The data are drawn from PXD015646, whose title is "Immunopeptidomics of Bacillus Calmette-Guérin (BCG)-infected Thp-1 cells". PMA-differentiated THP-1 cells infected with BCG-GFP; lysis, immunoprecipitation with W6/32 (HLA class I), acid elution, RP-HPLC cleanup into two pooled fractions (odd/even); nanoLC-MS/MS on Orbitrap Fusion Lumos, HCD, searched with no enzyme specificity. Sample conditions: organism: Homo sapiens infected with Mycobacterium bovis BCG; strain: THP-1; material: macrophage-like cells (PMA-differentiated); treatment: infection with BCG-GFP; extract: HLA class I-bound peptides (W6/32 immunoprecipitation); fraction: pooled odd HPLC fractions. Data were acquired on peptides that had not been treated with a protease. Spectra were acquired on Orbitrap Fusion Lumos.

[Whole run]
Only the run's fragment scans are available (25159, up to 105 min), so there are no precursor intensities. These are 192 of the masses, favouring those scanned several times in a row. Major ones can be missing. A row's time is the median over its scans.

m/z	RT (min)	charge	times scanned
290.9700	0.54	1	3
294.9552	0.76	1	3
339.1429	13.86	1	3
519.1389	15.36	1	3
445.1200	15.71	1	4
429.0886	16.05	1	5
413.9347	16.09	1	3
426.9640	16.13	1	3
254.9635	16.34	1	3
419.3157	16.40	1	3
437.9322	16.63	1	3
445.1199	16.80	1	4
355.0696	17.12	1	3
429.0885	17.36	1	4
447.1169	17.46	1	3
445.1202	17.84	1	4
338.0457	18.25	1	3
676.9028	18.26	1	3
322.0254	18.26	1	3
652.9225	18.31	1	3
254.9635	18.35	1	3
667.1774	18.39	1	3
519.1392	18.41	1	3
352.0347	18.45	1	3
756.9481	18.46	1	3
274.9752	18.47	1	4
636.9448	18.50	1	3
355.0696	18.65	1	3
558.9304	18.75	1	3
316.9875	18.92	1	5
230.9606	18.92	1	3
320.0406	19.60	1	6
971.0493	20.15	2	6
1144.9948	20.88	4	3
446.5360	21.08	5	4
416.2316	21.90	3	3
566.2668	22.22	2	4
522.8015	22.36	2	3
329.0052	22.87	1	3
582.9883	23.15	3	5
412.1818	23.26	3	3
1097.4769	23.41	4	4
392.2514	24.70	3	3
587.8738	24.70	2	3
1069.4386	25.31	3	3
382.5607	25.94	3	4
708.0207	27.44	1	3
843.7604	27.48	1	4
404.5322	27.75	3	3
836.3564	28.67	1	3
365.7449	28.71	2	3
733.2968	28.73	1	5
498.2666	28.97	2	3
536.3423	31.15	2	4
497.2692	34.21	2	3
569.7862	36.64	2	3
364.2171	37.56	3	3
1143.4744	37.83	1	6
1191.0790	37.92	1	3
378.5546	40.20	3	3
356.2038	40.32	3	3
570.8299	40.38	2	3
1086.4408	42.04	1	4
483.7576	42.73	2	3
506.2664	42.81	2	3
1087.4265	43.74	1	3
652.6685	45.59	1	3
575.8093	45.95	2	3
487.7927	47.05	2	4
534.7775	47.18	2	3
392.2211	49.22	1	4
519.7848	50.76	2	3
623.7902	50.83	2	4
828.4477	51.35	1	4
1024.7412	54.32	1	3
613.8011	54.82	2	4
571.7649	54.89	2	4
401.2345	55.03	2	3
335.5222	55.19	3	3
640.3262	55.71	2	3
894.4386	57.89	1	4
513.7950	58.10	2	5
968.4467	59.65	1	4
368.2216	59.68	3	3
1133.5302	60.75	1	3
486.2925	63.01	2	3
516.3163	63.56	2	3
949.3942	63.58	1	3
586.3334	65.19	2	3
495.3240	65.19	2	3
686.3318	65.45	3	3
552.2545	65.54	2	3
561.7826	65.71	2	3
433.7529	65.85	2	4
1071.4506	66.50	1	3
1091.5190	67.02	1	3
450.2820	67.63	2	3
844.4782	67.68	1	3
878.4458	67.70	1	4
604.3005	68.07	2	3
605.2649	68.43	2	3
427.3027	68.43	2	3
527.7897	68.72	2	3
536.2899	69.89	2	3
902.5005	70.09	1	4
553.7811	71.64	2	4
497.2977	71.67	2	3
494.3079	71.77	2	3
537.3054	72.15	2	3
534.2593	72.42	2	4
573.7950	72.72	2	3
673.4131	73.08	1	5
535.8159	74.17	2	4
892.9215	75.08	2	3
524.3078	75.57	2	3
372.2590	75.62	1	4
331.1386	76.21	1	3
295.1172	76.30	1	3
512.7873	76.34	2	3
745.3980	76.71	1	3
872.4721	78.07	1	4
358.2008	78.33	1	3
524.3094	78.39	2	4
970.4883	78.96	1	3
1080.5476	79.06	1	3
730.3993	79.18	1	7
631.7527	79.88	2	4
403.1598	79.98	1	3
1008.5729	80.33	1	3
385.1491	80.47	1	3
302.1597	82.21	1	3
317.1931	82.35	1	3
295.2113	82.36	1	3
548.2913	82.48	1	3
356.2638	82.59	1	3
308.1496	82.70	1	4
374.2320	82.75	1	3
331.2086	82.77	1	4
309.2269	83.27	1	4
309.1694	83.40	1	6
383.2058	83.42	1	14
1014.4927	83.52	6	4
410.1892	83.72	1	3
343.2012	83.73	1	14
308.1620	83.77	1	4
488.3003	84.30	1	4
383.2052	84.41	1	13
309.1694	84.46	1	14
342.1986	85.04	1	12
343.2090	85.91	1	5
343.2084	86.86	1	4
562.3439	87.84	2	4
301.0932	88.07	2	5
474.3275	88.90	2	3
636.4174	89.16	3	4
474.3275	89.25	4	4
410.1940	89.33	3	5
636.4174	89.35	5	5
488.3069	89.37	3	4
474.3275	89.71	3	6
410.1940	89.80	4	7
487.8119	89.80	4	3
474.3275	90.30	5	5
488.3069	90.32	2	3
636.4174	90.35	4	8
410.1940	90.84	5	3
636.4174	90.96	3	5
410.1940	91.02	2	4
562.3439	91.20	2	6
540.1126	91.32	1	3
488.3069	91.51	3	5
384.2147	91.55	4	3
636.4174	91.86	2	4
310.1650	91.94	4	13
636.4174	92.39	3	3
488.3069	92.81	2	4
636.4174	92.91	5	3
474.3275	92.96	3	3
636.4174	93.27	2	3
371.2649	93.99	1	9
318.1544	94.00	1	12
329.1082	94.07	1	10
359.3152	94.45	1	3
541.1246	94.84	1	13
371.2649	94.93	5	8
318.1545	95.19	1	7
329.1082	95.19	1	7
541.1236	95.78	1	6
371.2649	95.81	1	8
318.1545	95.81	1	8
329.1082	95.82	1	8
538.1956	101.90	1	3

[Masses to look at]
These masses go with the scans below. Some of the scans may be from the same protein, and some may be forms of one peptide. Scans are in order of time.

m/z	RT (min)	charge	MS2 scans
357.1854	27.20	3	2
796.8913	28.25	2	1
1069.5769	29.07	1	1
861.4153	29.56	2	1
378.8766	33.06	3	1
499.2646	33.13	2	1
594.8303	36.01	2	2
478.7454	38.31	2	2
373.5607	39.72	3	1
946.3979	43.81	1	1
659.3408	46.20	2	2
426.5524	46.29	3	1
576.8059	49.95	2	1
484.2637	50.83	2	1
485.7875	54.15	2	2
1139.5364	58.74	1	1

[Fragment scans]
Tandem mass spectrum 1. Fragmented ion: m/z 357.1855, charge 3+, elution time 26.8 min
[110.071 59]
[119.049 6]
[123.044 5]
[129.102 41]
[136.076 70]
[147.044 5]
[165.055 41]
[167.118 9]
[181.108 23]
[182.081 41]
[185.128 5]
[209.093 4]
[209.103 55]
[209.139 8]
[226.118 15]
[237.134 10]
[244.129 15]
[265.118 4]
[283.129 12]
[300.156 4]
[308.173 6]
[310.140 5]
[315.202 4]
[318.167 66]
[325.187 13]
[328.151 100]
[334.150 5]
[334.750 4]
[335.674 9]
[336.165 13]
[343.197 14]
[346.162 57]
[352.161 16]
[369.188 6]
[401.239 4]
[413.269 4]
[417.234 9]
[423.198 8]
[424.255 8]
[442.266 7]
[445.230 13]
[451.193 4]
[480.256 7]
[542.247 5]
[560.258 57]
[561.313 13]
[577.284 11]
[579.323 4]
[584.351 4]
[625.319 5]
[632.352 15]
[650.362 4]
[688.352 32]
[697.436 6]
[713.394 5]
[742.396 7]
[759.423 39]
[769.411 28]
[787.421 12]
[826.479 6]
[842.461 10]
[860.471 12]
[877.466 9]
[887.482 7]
Matches:
* HAHVDKVTY: 0.99
Peak identities: immonium H (110.071); immonium Y (136.076); a2 (181.108); y1 (182.081); b2 (209.103); int(HV-CO) (209.139); int(HV) (237.134); int(DK) (244.129); y2-H2O (265.118); y2 (283.129); int(AHV) (308.173); a3 (318.167); b3-H2O (328.151); b6-H2O++ (335.674); b6-NH3++ (336.165); int(VDK) (343.197); b3 (346.162); int(HVD) (352.161); a4 (417.234); int(AHVD) (423.198); int(VDKV) (442.266); b4 (445.230); int(HVDK) (480.256); b5-H2O (542.247); b5 (560.258); y5 (625.319); b6 (688.352); a7 (759.423); b7-H2O (769.411); b7 (787.421)

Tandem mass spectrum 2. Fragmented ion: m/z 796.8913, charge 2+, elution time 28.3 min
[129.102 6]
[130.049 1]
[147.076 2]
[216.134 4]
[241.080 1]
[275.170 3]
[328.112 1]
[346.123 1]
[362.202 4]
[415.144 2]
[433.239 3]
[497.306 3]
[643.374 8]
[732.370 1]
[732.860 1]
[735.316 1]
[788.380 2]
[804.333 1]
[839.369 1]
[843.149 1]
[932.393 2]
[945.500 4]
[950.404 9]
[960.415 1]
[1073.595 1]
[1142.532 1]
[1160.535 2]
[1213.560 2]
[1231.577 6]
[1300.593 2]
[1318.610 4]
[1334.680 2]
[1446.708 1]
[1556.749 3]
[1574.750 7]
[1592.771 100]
Matches:
* [Acetyl]-SESSSKSSQPLASKQ: 0.99
Peak identities: b1 (130.049); y1 (147.076); b2-H2O (241.080); y2 (275.170); b3-H2O (328.112); b3 (346.123); y3 (362.202); b4-H2O (415.144); y4 (433.239); int(PLASK) (497.306); y6 (643.374); y14++ (732.370); b7 (735.316); precursor-NH3++ (788.380); b8-H2O (804.333); b9-H2O (932.393); y9 (945.500); b9 (950.404); y10 (1073.595); b11-H2O (1142.532); b11 (1160.535); b12-H2O (1213.560); b12 (1231.577); b13-H2O (1300.593); b13 (1318.610); y13 (1334.680); b14 (1446.708); precursor (1592.771)

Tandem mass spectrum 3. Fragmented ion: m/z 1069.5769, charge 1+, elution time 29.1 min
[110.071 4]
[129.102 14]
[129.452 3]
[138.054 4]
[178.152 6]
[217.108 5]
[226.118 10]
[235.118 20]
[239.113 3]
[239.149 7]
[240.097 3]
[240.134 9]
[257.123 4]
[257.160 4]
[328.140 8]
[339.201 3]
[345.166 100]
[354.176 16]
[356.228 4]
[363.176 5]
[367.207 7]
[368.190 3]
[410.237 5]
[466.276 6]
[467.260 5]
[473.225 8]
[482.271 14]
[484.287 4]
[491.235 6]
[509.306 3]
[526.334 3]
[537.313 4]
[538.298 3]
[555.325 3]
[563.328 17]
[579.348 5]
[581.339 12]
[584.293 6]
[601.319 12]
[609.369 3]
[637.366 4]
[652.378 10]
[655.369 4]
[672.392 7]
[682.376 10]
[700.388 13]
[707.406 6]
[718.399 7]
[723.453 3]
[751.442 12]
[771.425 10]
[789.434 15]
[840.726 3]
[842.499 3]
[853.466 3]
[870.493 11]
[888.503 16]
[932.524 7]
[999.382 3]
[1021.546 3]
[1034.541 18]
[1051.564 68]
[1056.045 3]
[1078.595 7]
Matches:
* HPQQKVAVY: 0.99
Peak identities: immonium H (110.071); b2 (235.118); int(PQQ) (354.176); int(QKV) (356.228); b3 (363.176); b4-H2O (473.225); int(PQQK) (482.271); int(QQKV) (484.287); b4 (491.235); y5 (579.348); int(PQQKV) (581.339); b5-H2O (601.319); int(PQQKVA) (652.378); b6-H2O (700.388); y6 (707.406); b6 (718.399); b7-H2O (771.425); b7 (789.434); b8-H2O (870.493); b8 (888.503); y8 (932.524); precursor-H2O (1051.564)

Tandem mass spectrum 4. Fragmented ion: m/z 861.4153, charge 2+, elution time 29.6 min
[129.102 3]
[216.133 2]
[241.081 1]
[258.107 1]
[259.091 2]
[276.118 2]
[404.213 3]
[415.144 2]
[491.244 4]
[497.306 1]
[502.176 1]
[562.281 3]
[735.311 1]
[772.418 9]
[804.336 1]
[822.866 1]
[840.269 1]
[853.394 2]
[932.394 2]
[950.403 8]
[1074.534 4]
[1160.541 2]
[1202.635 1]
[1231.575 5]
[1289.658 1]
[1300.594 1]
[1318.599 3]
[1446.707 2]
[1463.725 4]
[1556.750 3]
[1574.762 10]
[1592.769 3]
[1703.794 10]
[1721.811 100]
Compared with scan 2, the neutral mass is about 129.05 Da heavier. Recurring here: that scan's b7, b9, b11, b12, b13 and b14. Shifted by that mass: scan 2's b1 to 259.091 (b2 here), y1 to 276.118 (y2 here), y2 to 404.213 (y3 here), y3 to 491.244 (y4 here), y4 to 562.281 (y5 here).
Matches:
* [Acetyl]-SESSSKSSQPLASKQE: 0.99
Peak identities: int(SK) (216.133); b2-H2O (241.081); y2-H2O (258.107); b2 (259.091); y2 (276.118); y3 (404.213); b4-H2O (415.144); y4 (491.244); int(PLASK) (497.306); b5-H2O (502.176); y5 (562.281); b7 (735.311); y7 (772.418); b8-H2O (804.336); b9-H2O (932.394); b9 (950.403); y10 (1074.534); b11 (1160.541); y11 (1202.635); b12 (1231.575); y12 (1289.658); b13-H2O (1300.594); b13 (1318.599); b14 (1446.707); y14 (1463.725); b15-H2O (1556.750); b15 (1574.762); y15 (1592.769); precursor (1721.811)

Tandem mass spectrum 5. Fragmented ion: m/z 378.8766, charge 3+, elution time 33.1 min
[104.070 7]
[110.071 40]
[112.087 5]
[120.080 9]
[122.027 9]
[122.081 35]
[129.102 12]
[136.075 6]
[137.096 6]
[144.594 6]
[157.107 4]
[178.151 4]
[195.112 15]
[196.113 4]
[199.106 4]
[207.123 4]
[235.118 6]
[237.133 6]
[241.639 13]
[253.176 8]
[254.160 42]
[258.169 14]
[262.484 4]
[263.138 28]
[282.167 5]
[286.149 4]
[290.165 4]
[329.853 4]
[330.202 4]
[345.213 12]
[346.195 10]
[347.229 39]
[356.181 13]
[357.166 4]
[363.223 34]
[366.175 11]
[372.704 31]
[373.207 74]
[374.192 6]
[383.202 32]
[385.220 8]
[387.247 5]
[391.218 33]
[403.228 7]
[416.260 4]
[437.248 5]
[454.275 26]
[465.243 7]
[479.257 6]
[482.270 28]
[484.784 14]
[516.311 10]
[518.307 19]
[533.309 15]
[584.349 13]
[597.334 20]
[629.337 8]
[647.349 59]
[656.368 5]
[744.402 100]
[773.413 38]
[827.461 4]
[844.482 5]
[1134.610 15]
Matches:
* RPHPERVPF: 0.99
Peak identities: immonium H (110.071); immonium R-NH3 (112.087); immonium F (120.080); b3++ (196.113); int(PH-CO) (207.123); int(PH) (235.118); b2-NH3 (237.133); b2 (254.160); y2 (263.138); int(ER) (286.149); a3 (363.223); y6++ (372.704); b3-NH3 (374.192); int(PER) (383.202); int(ERV) (385.220); b3 (391.218); int(PERV) (482.270); y4 (518.307); y5-H2O (629.337); y5 (647.349); y6 (744.402); b6 (773.413); precursor (1134.610)

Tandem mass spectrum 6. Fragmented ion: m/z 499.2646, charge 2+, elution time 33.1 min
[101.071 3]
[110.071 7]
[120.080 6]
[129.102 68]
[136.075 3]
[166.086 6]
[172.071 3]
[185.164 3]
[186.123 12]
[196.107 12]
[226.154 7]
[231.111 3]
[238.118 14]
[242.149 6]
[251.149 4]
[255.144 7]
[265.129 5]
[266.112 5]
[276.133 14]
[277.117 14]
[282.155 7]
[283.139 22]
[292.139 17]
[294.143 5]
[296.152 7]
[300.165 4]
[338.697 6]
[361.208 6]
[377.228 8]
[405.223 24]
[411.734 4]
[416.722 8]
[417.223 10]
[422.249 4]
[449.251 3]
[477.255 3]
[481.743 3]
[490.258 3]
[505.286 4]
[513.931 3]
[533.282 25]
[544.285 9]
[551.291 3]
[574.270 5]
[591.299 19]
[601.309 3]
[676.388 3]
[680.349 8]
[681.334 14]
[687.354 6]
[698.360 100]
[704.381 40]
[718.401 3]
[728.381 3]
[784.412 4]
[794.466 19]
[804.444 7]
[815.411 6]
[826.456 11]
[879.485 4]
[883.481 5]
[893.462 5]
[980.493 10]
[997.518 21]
Matches:
* NGKPGHLQF: 0.99
Peak identities: immonium Q (101.071); immonium H (110.071); immonium F (120.080); y1 (166.086); b2 (172.071); int(GK) (186.123); int(KP) (226.154); int(LQ) (242.149); int(HL) (251.149); y2-H2O (276.133); y2-NH3 (277.117); b3-H2O (282.155); b3-NH3 (283.139); int(PGH) (292.139); y2 (294.143); b6++ (296.152); b3 (300.165); int(PGHL) (405.223); b8++ (416.722); precursor-H2O++ (490.258); int(PGHLQ) (533.282); y4 (544.285); b6-NH3 (574.270); b6 (591.299); y5 (601.309); a7 (676.388); y6-NH3 (681.334); b7-NH3 (687.354); y6 (698.360); b7 (704.381); b8-NH3 (815.411); y7 (826.456); y8 (883.481); precursor (997.518)

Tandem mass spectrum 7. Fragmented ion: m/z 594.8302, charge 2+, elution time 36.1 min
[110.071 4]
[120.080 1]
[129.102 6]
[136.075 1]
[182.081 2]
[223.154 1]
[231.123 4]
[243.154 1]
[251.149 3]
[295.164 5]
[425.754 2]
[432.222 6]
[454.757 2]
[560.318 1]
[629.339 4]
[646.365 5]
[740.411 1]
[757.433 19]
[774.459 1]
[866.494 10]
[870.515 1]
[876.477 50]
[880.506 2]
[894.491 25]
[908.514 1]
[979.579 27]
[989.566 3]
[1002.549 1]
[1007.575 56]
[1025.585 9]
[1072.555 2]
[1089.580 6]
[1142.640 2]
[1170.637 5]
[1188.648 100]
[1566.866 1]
Matches:
* VPRFEKHLY: 0.99
Peak identities: immonium H (110.071); immonium F (120.080); immonium Y (136.075); y1 (182.081); int(HL-CO) (223.154); int(HL) (251.149); y2 (295.164); y3 (432.222); y4 (560.318); b5 (629.339); b6-NH3 (740.411); b6 (757.433); a7 (866.494); b7-H2O (876.477); b7 (894.491); a8 (979.579); b8-H2O (989.566); b8 (1007.575); y8-NH3 (1072.555); y8 (1089.580); precursor (1188.648)

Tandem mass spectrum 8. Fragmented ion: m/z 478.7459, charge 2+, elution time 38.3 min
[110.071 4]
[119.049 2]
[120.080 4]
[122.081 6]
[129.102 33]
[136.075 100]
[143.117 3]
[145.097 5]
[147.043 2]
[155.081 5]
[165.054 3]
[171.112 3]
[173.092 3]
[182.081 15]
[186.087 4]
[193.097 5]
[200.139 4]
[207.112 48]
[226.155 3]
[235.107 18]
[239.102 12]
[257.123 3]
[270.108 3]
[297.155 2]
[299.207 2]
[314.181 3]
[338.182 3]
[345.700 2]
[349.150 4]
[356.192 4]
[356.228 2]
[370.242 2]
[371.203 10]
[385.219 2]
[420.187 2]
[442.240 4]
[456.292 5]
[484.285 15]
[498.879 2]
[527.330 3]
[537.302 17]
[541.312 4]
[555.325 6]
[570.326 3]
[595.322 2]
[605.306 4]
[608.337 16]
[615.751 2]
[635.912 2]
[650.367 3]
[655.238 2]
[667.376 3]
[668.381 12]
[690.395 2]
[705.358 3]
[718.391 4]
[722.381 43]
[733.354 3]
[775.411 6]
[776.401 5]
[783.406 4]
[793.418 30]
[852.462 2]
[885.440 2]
Matches:
* YANAKGIGY: 0.99
Peak identities: immonium Y (136.075); int(GI-CO) (143.117); int(GI) (171.112); y1 (182.081); int(AN) (186.087); int(AK) (200.139); a2 (207.112); b2 (235.107); y2 (239.102); int(ANA) (257.123); int(KGI) (299.207); int(NAK) (314.181); b3 (349.150); int(KGIG) (356.228); int(AKGI) (370.242); int(NAKG) (371.203); int(ANAK) (385.219); b4 (420.187); y5 (537.302); b6 (605.306); y6 (608.337); a7 (690.395); y7-NH3 (705.358); b7 (718.391); y7 (722.381); b8 (775.411); y8 (793.418)

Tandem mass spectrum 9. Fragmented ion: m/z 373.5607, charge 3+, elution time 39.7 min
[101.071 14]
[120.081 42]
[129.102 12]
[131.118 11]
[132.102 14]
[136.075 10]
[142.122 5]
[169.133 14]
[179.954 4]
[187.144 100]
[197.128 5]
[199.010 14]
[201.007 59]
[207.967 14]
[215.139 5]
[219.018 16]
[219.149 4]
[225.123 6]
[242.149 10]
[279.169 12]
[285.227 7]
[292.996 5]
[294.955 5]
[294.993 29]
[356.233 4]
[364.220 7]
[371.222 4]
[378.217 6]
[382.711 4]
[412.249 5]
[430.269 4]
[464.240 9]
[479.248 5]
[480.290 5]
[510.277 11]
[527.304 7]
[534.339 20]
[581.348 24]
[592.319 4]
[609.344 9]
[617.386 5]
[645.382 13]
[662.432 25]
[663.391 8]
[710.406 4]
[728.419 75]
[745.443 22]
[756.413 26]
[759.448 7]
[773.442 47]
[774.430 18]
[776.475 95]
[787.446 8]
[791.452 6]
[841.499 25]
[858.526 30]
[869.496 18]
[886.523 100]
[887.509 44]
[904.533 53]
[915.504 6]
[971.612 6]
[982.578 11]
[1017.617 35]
Matches:
* TLQNKRVFL: 0.99
Peak identities: immonium Q (101.071); immonium F (120.081); y1 (132.102); a2 (187.144); b2-H2O (197.128); b2 (215.139); y2 (279.169); b6++ (371.222); int(QNKR) (527.304); y4 (534.339); y5 (662.432); y6-NH3 (759.448); y6 (776.475); y7-NH3 (887.509); y7 (904.533); y8 (1017.617)

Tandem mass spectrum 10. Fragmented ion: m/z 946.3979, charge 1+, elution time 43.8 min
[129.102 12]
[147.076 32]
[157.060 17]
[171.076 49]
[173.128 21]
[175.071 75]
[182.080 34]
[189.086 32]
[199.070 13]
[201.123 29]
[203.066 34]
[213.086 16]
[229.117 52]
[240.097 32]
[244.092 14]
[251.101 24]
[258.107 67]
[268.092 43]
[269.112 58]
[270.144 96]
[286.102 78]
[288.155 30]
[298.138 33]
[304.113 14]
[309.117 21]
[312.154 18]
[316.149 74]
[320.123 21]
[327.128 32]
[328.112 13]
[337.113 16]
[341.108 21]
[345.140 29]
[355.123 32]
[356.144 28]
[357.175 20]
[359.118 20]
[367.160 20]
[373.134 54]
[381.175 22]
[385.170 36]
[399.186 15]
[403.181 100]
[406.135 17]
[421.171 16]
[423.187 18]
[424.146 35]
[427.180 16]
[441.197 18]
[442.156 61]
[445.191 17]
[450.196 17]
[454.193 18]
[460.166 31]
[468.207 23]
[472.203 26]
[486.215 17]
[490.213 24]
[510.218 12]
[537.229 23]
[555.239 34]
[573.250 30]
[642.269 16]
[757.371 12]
Matches:
* SSIDSTSSY: 0.95
Peak identities: a2 (147.076); b2 (175.071); y1 (182.080); y2-H2O (251.101); y2 (269.112); int(DST-H2O) (286.102); b3 (288.155); int(SID-H2O) (298.138); int(DST) (304.113); int(SID) (316.149); y3 (356.144); b4-H2O (385.170); b4 (403.181); b5-H2O (472.203); b5 (490.213); b6-H2O (573.250)

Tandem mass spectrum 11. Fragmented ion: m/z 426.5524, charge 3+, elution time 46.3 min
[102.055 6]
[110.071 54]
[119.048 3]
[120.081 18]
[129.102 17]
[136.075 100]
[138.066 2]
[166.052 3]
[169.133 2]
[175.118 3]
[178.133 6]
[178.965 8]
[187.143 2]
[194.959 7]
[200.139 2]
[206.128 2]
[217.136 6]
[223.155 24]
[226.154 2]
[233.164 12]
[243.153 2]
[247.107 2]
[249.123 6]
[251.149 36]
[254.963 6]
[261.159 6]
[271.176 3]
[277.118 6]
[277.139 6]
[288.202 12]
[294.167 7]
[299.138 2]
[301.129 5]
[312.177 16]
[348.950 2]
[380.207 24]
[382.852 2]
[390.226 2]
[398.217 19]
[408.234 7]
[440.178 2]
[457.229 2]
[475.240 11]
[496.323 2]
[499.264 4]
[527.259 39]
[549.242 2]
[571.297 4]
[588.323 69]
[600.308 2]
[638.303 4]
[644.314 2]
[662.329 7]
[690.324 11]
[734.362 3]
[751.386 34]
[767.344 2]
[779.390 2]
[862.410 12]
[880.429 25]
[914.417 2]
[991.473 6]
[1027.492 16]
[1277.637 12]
Matches:
* HLFEYYHRL: 0.99
Peak identities: immonium E (102.055); immonium H (110.071); immonium F (120.081); immonium Y (136.075); a2 (223.155); int(LF-CO) (233.164); int(FE-CO) (249.123); b2 (251.149); int(LF) (261.159); y2-NH3 (271.176); int(FE) (277.118); y2 (288.202); int(HR) (294.167); int(YH) (301.129); b3-H2O (380.207); b3 (398.217); y3-NH3 (408.234); int(FEY) (440.178); int(YHR) (457.229); a4 (499.264); b4 (527.259); y4-NH3 (571.297); y4 (588.323); a5 (662.329); b5 (690.324); y5-NH3 (734.362); y5 (751.386); y6-H2O (862.410); y6 (880.429); y7 (1027.492); precursor (1277.637)

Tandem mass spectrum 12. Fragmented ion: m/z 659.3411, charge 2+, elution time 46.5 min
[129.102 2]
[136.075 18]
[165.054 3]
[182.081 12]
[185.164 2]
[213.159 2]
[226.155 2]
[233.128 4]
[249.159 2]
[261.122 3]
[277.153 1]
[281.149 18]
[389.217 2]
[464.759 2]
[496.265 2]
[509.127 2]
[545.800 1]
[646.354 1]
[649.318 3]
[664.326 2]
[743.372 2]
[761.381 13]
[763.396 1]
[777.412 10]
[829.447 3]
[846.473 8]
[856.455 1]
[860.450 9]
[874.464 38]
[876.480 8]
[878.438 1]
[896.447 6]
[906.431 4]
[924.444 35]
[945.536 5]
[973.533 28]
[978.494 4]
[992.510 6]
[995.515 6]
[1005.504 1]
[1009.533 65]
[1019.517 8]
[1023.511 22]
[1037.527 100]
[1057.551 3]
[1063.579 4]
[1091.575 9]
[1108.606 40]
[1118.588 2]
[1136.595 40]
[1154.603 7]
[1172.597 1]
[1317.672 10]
Matches:
* YPKKEDYIVY: 0.99
Peak identities: immonium Y (136.075); y1 (182.081); int(IV-CO) (185.164); int(IV) (213.159); int(PK) (226.155); a2 (233.128); int(YI-CO) (249.159); b2 (261.122); int(YI) (277.153); y2 (281.149); b3 (389.217); b5 (646.354); b6-H2O (743.372); b6 (761.381); a7 (896.447); b7-H2O (906.431); b7 (924.444); a8 (1009.533); b8-H2O (1019.517); b8 (1037.527); y8 (1057.551); a9 (1108.606); b9-H2O (1118.588); b9 (1136.595); y9 (1154.603); precursor (1317.672)

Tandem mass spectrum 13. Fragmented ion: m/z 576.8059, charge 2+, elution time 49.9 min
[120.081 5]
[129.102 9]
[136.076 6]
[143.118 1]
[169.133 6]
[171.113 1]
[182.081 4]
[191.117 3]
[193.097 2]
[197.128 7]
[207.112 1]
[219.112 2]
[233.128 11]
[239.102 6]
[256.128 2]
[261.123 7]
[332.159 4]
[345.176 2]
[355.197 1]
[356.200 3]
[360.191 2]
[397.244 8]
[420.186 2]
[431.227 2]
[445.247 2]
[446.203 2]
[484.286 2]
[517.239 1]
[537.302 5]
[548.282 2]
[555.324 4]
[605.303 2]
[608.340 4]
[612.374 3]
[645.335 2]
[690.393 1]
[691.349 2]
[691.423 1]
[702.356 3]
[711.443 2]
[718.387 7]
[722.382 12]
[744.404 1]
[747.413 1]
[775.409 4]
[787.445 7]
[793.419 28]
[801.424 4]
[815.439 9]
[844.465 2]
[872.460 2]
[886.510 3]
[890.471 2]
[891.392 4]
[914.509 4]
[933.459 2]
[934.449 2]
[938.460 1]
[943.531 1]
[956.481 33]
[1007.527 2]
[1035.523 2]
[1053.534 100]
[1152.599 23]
Compared with scan 8, this peptide measures about 196.12 Da heavier. The peaks in common include that scan's y1, y2, y5, y6, y7 and y8. Moved by the same mass: that scan's b2 to 431.227 (b4 here), b6 to 801.424 (b8 here), b7 to 914.509 (b9 here).
Matches:
* VPYANAKGIGY: 0.99
Peak identities: immonium Y (136.076); int(GI-CO) (143.118); a2 (169.133); int(GI) (171.113); y1 (182.081); b2 (197.128); int(PY-CO) (233.128); y2 (239.102); int(PY) (261.123); int(PYA) (332.159); b3 (360.191); int(YANA) (420.186); b4 (431.227); int(PYAN) (446.203); int(PYANA) (517.239); y5 (537.302); y6 (608.340); int(PYANAK) (645.335); y7 (722.382); b7 (744.404); y8 (793.419); b8 (801.424); a9 (886.510); b9 (914.509); y9 (956.481); y10 (1053.534); precursor (1152.599)

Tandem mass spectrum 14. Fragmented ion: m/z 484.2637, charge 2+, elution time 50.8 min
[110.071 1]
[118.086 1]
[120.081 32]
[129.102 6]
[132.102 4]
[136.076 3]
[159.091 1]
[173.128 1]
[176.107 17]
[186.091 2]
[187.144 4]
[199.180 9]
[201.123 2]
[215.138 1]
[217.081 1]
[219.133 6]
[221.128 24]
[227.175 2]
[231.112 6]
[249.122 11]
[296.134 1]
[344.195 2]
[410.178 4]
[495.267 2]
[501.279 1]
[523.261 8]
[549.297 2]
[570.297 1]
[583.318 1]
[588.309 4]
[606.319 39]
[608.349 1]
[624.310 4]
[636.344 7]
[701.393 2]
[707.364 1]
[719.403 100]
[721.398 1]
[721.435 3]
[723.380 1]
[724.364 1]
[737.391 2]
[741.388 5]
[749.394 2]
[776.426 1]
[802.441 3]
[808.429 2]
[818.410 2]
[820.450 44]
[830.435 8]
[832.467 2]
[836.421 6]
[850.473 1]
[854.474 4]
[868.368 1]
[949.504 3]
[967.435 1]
Matches:
* FTLGRSSSL: 0.99
Peak identities: immonium F (120.081); y1 (132.102); int(TL-CO) (187.144); y2-H2O (201.123); int(TL) (215.138); y2 (219.133); a2 (221.128); b2-H2O (231.112); b2 (249.122); b3-H2O (344.195); y5 (549.297); y6-H2O (588.309); y6 (606.319); y7-H2O (701.393); y7 (719.403); a7 (721.398); b7 (749.394); y8-H2O (802.441); a8 (808.429); b8-H2O (818.410); y8 (820.450); b8 (836.421)

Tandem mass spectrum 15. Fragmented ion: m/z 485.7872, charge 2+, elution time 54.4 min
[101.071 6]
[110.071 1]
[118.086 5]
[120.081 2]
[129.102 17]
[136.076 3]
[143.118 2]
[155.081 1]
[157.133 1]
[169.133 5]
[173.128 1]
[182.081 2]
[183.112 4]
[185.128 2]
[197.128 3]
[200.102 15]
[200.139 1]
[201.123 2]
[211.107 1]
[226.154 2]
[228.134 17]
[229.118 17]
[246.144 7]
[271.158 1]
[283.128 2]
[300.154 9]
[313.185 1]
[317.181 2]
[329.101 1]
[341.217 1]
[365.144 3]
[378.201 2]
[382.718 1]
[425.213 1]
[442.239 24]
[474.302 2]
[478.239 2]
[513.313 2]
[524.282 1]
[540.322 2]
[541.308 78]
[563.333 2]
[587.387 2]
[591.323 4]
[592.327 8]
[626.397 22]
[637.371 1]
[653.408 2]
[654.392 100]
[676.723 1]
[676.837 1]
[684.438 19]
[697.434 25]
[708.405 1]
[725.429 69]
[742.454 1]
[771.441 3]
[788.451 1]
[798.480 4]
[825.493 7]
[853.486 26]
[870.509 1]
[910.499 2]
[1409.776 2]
Matches: no reliable match
Part of the spectrum fits: RVADVIAQV, charge 2, m/z 485.79; its peaks: y1 (118.086); y2 (246.144); y3 (317.181); b4 (442.239); b5 (541.308); b6 (654.392); b7 (725.429); b8 (853.486)

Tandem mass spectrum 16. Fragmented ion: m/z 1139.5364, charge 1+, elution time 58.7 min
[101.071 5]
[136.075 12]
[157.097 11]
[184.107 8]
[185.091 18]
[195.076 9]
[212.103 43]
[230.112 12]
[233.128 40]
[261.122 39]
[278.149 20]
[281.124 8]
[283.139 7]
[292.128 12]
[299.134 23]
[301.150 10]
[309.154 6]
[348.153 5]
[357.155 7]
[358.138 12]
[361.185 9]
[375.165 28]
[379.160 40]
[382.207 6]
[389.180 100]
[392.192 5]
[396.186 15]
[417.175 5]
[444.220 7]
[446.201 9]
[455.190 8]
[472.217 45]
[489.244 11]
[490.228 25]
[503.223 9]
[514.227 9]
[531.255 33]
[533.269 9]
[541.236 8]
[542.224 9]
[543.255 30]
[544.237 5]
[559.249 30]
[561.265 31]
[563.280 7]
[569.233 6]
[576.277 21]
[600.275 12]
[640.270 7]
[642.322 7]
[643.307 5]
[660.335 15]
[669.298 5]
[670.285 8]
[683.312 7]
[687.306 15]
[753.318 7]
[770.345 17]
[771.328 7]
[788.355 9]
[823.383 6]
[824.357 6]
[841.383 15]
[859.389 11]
Matches:
* SPNPYQTAVY: 0.99
Peak identities: immonium Q (101.071); immonium Y (136.075); a2 (157.097); b2 (185.091); int(QTA-H2O) (283.139); b3 (299.134); int(QTA) (301.150); int(PNP) (309.154); int(NPY) (375.165); int(PYQ) (389.180); b4 (396.186); int(PNPY) (472.217); int(PYQT) (490.228); int(NPYQ) (503.223); a5 (531.255); b5-H2O (541.236); b5-NH3 (542.224); b5 (559.249); int(PYQTA) (561.265); y5-H2O (563.280); int(PNPYQ) (600.275); int(PYQTAV) (660.335); b6-H2O (669.298); b6-NH3 (670.285); b6 (687.306); b7-H2O (770.345); b7-NH3 (771.328); b7 (788.355); b8-H2O (841.383); b8 (859.389)

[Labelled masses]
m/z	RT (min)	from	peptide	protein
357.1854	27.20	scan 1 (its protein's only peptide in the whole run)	HAHVDKVTY	OGFOD3 (rests on one peptide)
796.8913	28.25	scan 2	[Acetyl]-SESSSKSSQPLASKQ	HMGA1
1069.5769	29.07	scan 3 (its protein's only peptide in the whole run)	HPQQKVAVY	TRADD (rests on one peptide)
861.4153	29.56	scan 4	[Acetyl]-SESSSKSSQPLASKQE	HMGA1
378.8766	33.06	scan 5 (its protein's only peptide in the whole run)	RPHPERVPF	PRKAA1 (rests on one peptide)
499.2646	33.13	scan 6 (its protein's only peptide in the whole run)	NGKPGHLQF	WDR75 (rests on one peptide)
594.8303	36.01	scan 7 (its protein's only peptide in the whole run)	VPRFEKHLY	IFRD2 (rests on one peptide)
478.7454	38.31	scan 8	YANAKGIGY	FAM168B
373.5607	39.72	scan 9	TLQNKRVFL	SLC2A6
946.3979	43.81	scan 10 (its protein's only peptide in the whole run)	SSIDSTSSY	PLD1 (rests on one peptide)
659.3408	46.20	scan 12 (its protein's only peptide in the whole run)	YPKKEDYIVY	PLAU (rests on one peptide)
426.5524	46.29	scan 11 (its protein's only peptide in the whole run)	HLFEYYHRL	LGALS9 (rests on one peptide)
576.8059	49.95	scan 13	VPYANAKGIGY	FAM168B
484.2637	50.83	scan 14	FTLGRSSSL	LRP12
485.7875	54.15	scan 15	unknown	-
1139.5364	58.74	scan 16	SPNPYQTAVY	FAM168B

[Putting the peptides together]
- Scans 2 and 4: 2 peptides of High mobility group protein HMG-I/HMG-Y (HMGA1, P17096, Homo sapiens). These scans cover residues 2-17 of its 107 residues.
- Scans 8, 13 and 16: 3 peptides of Myelin-associated neurite-outgrowth inhibitor (FAM168B, A1KXE4, Homo sapiens). These scans cover residues 12-22 and 76-85 of its 195 residues.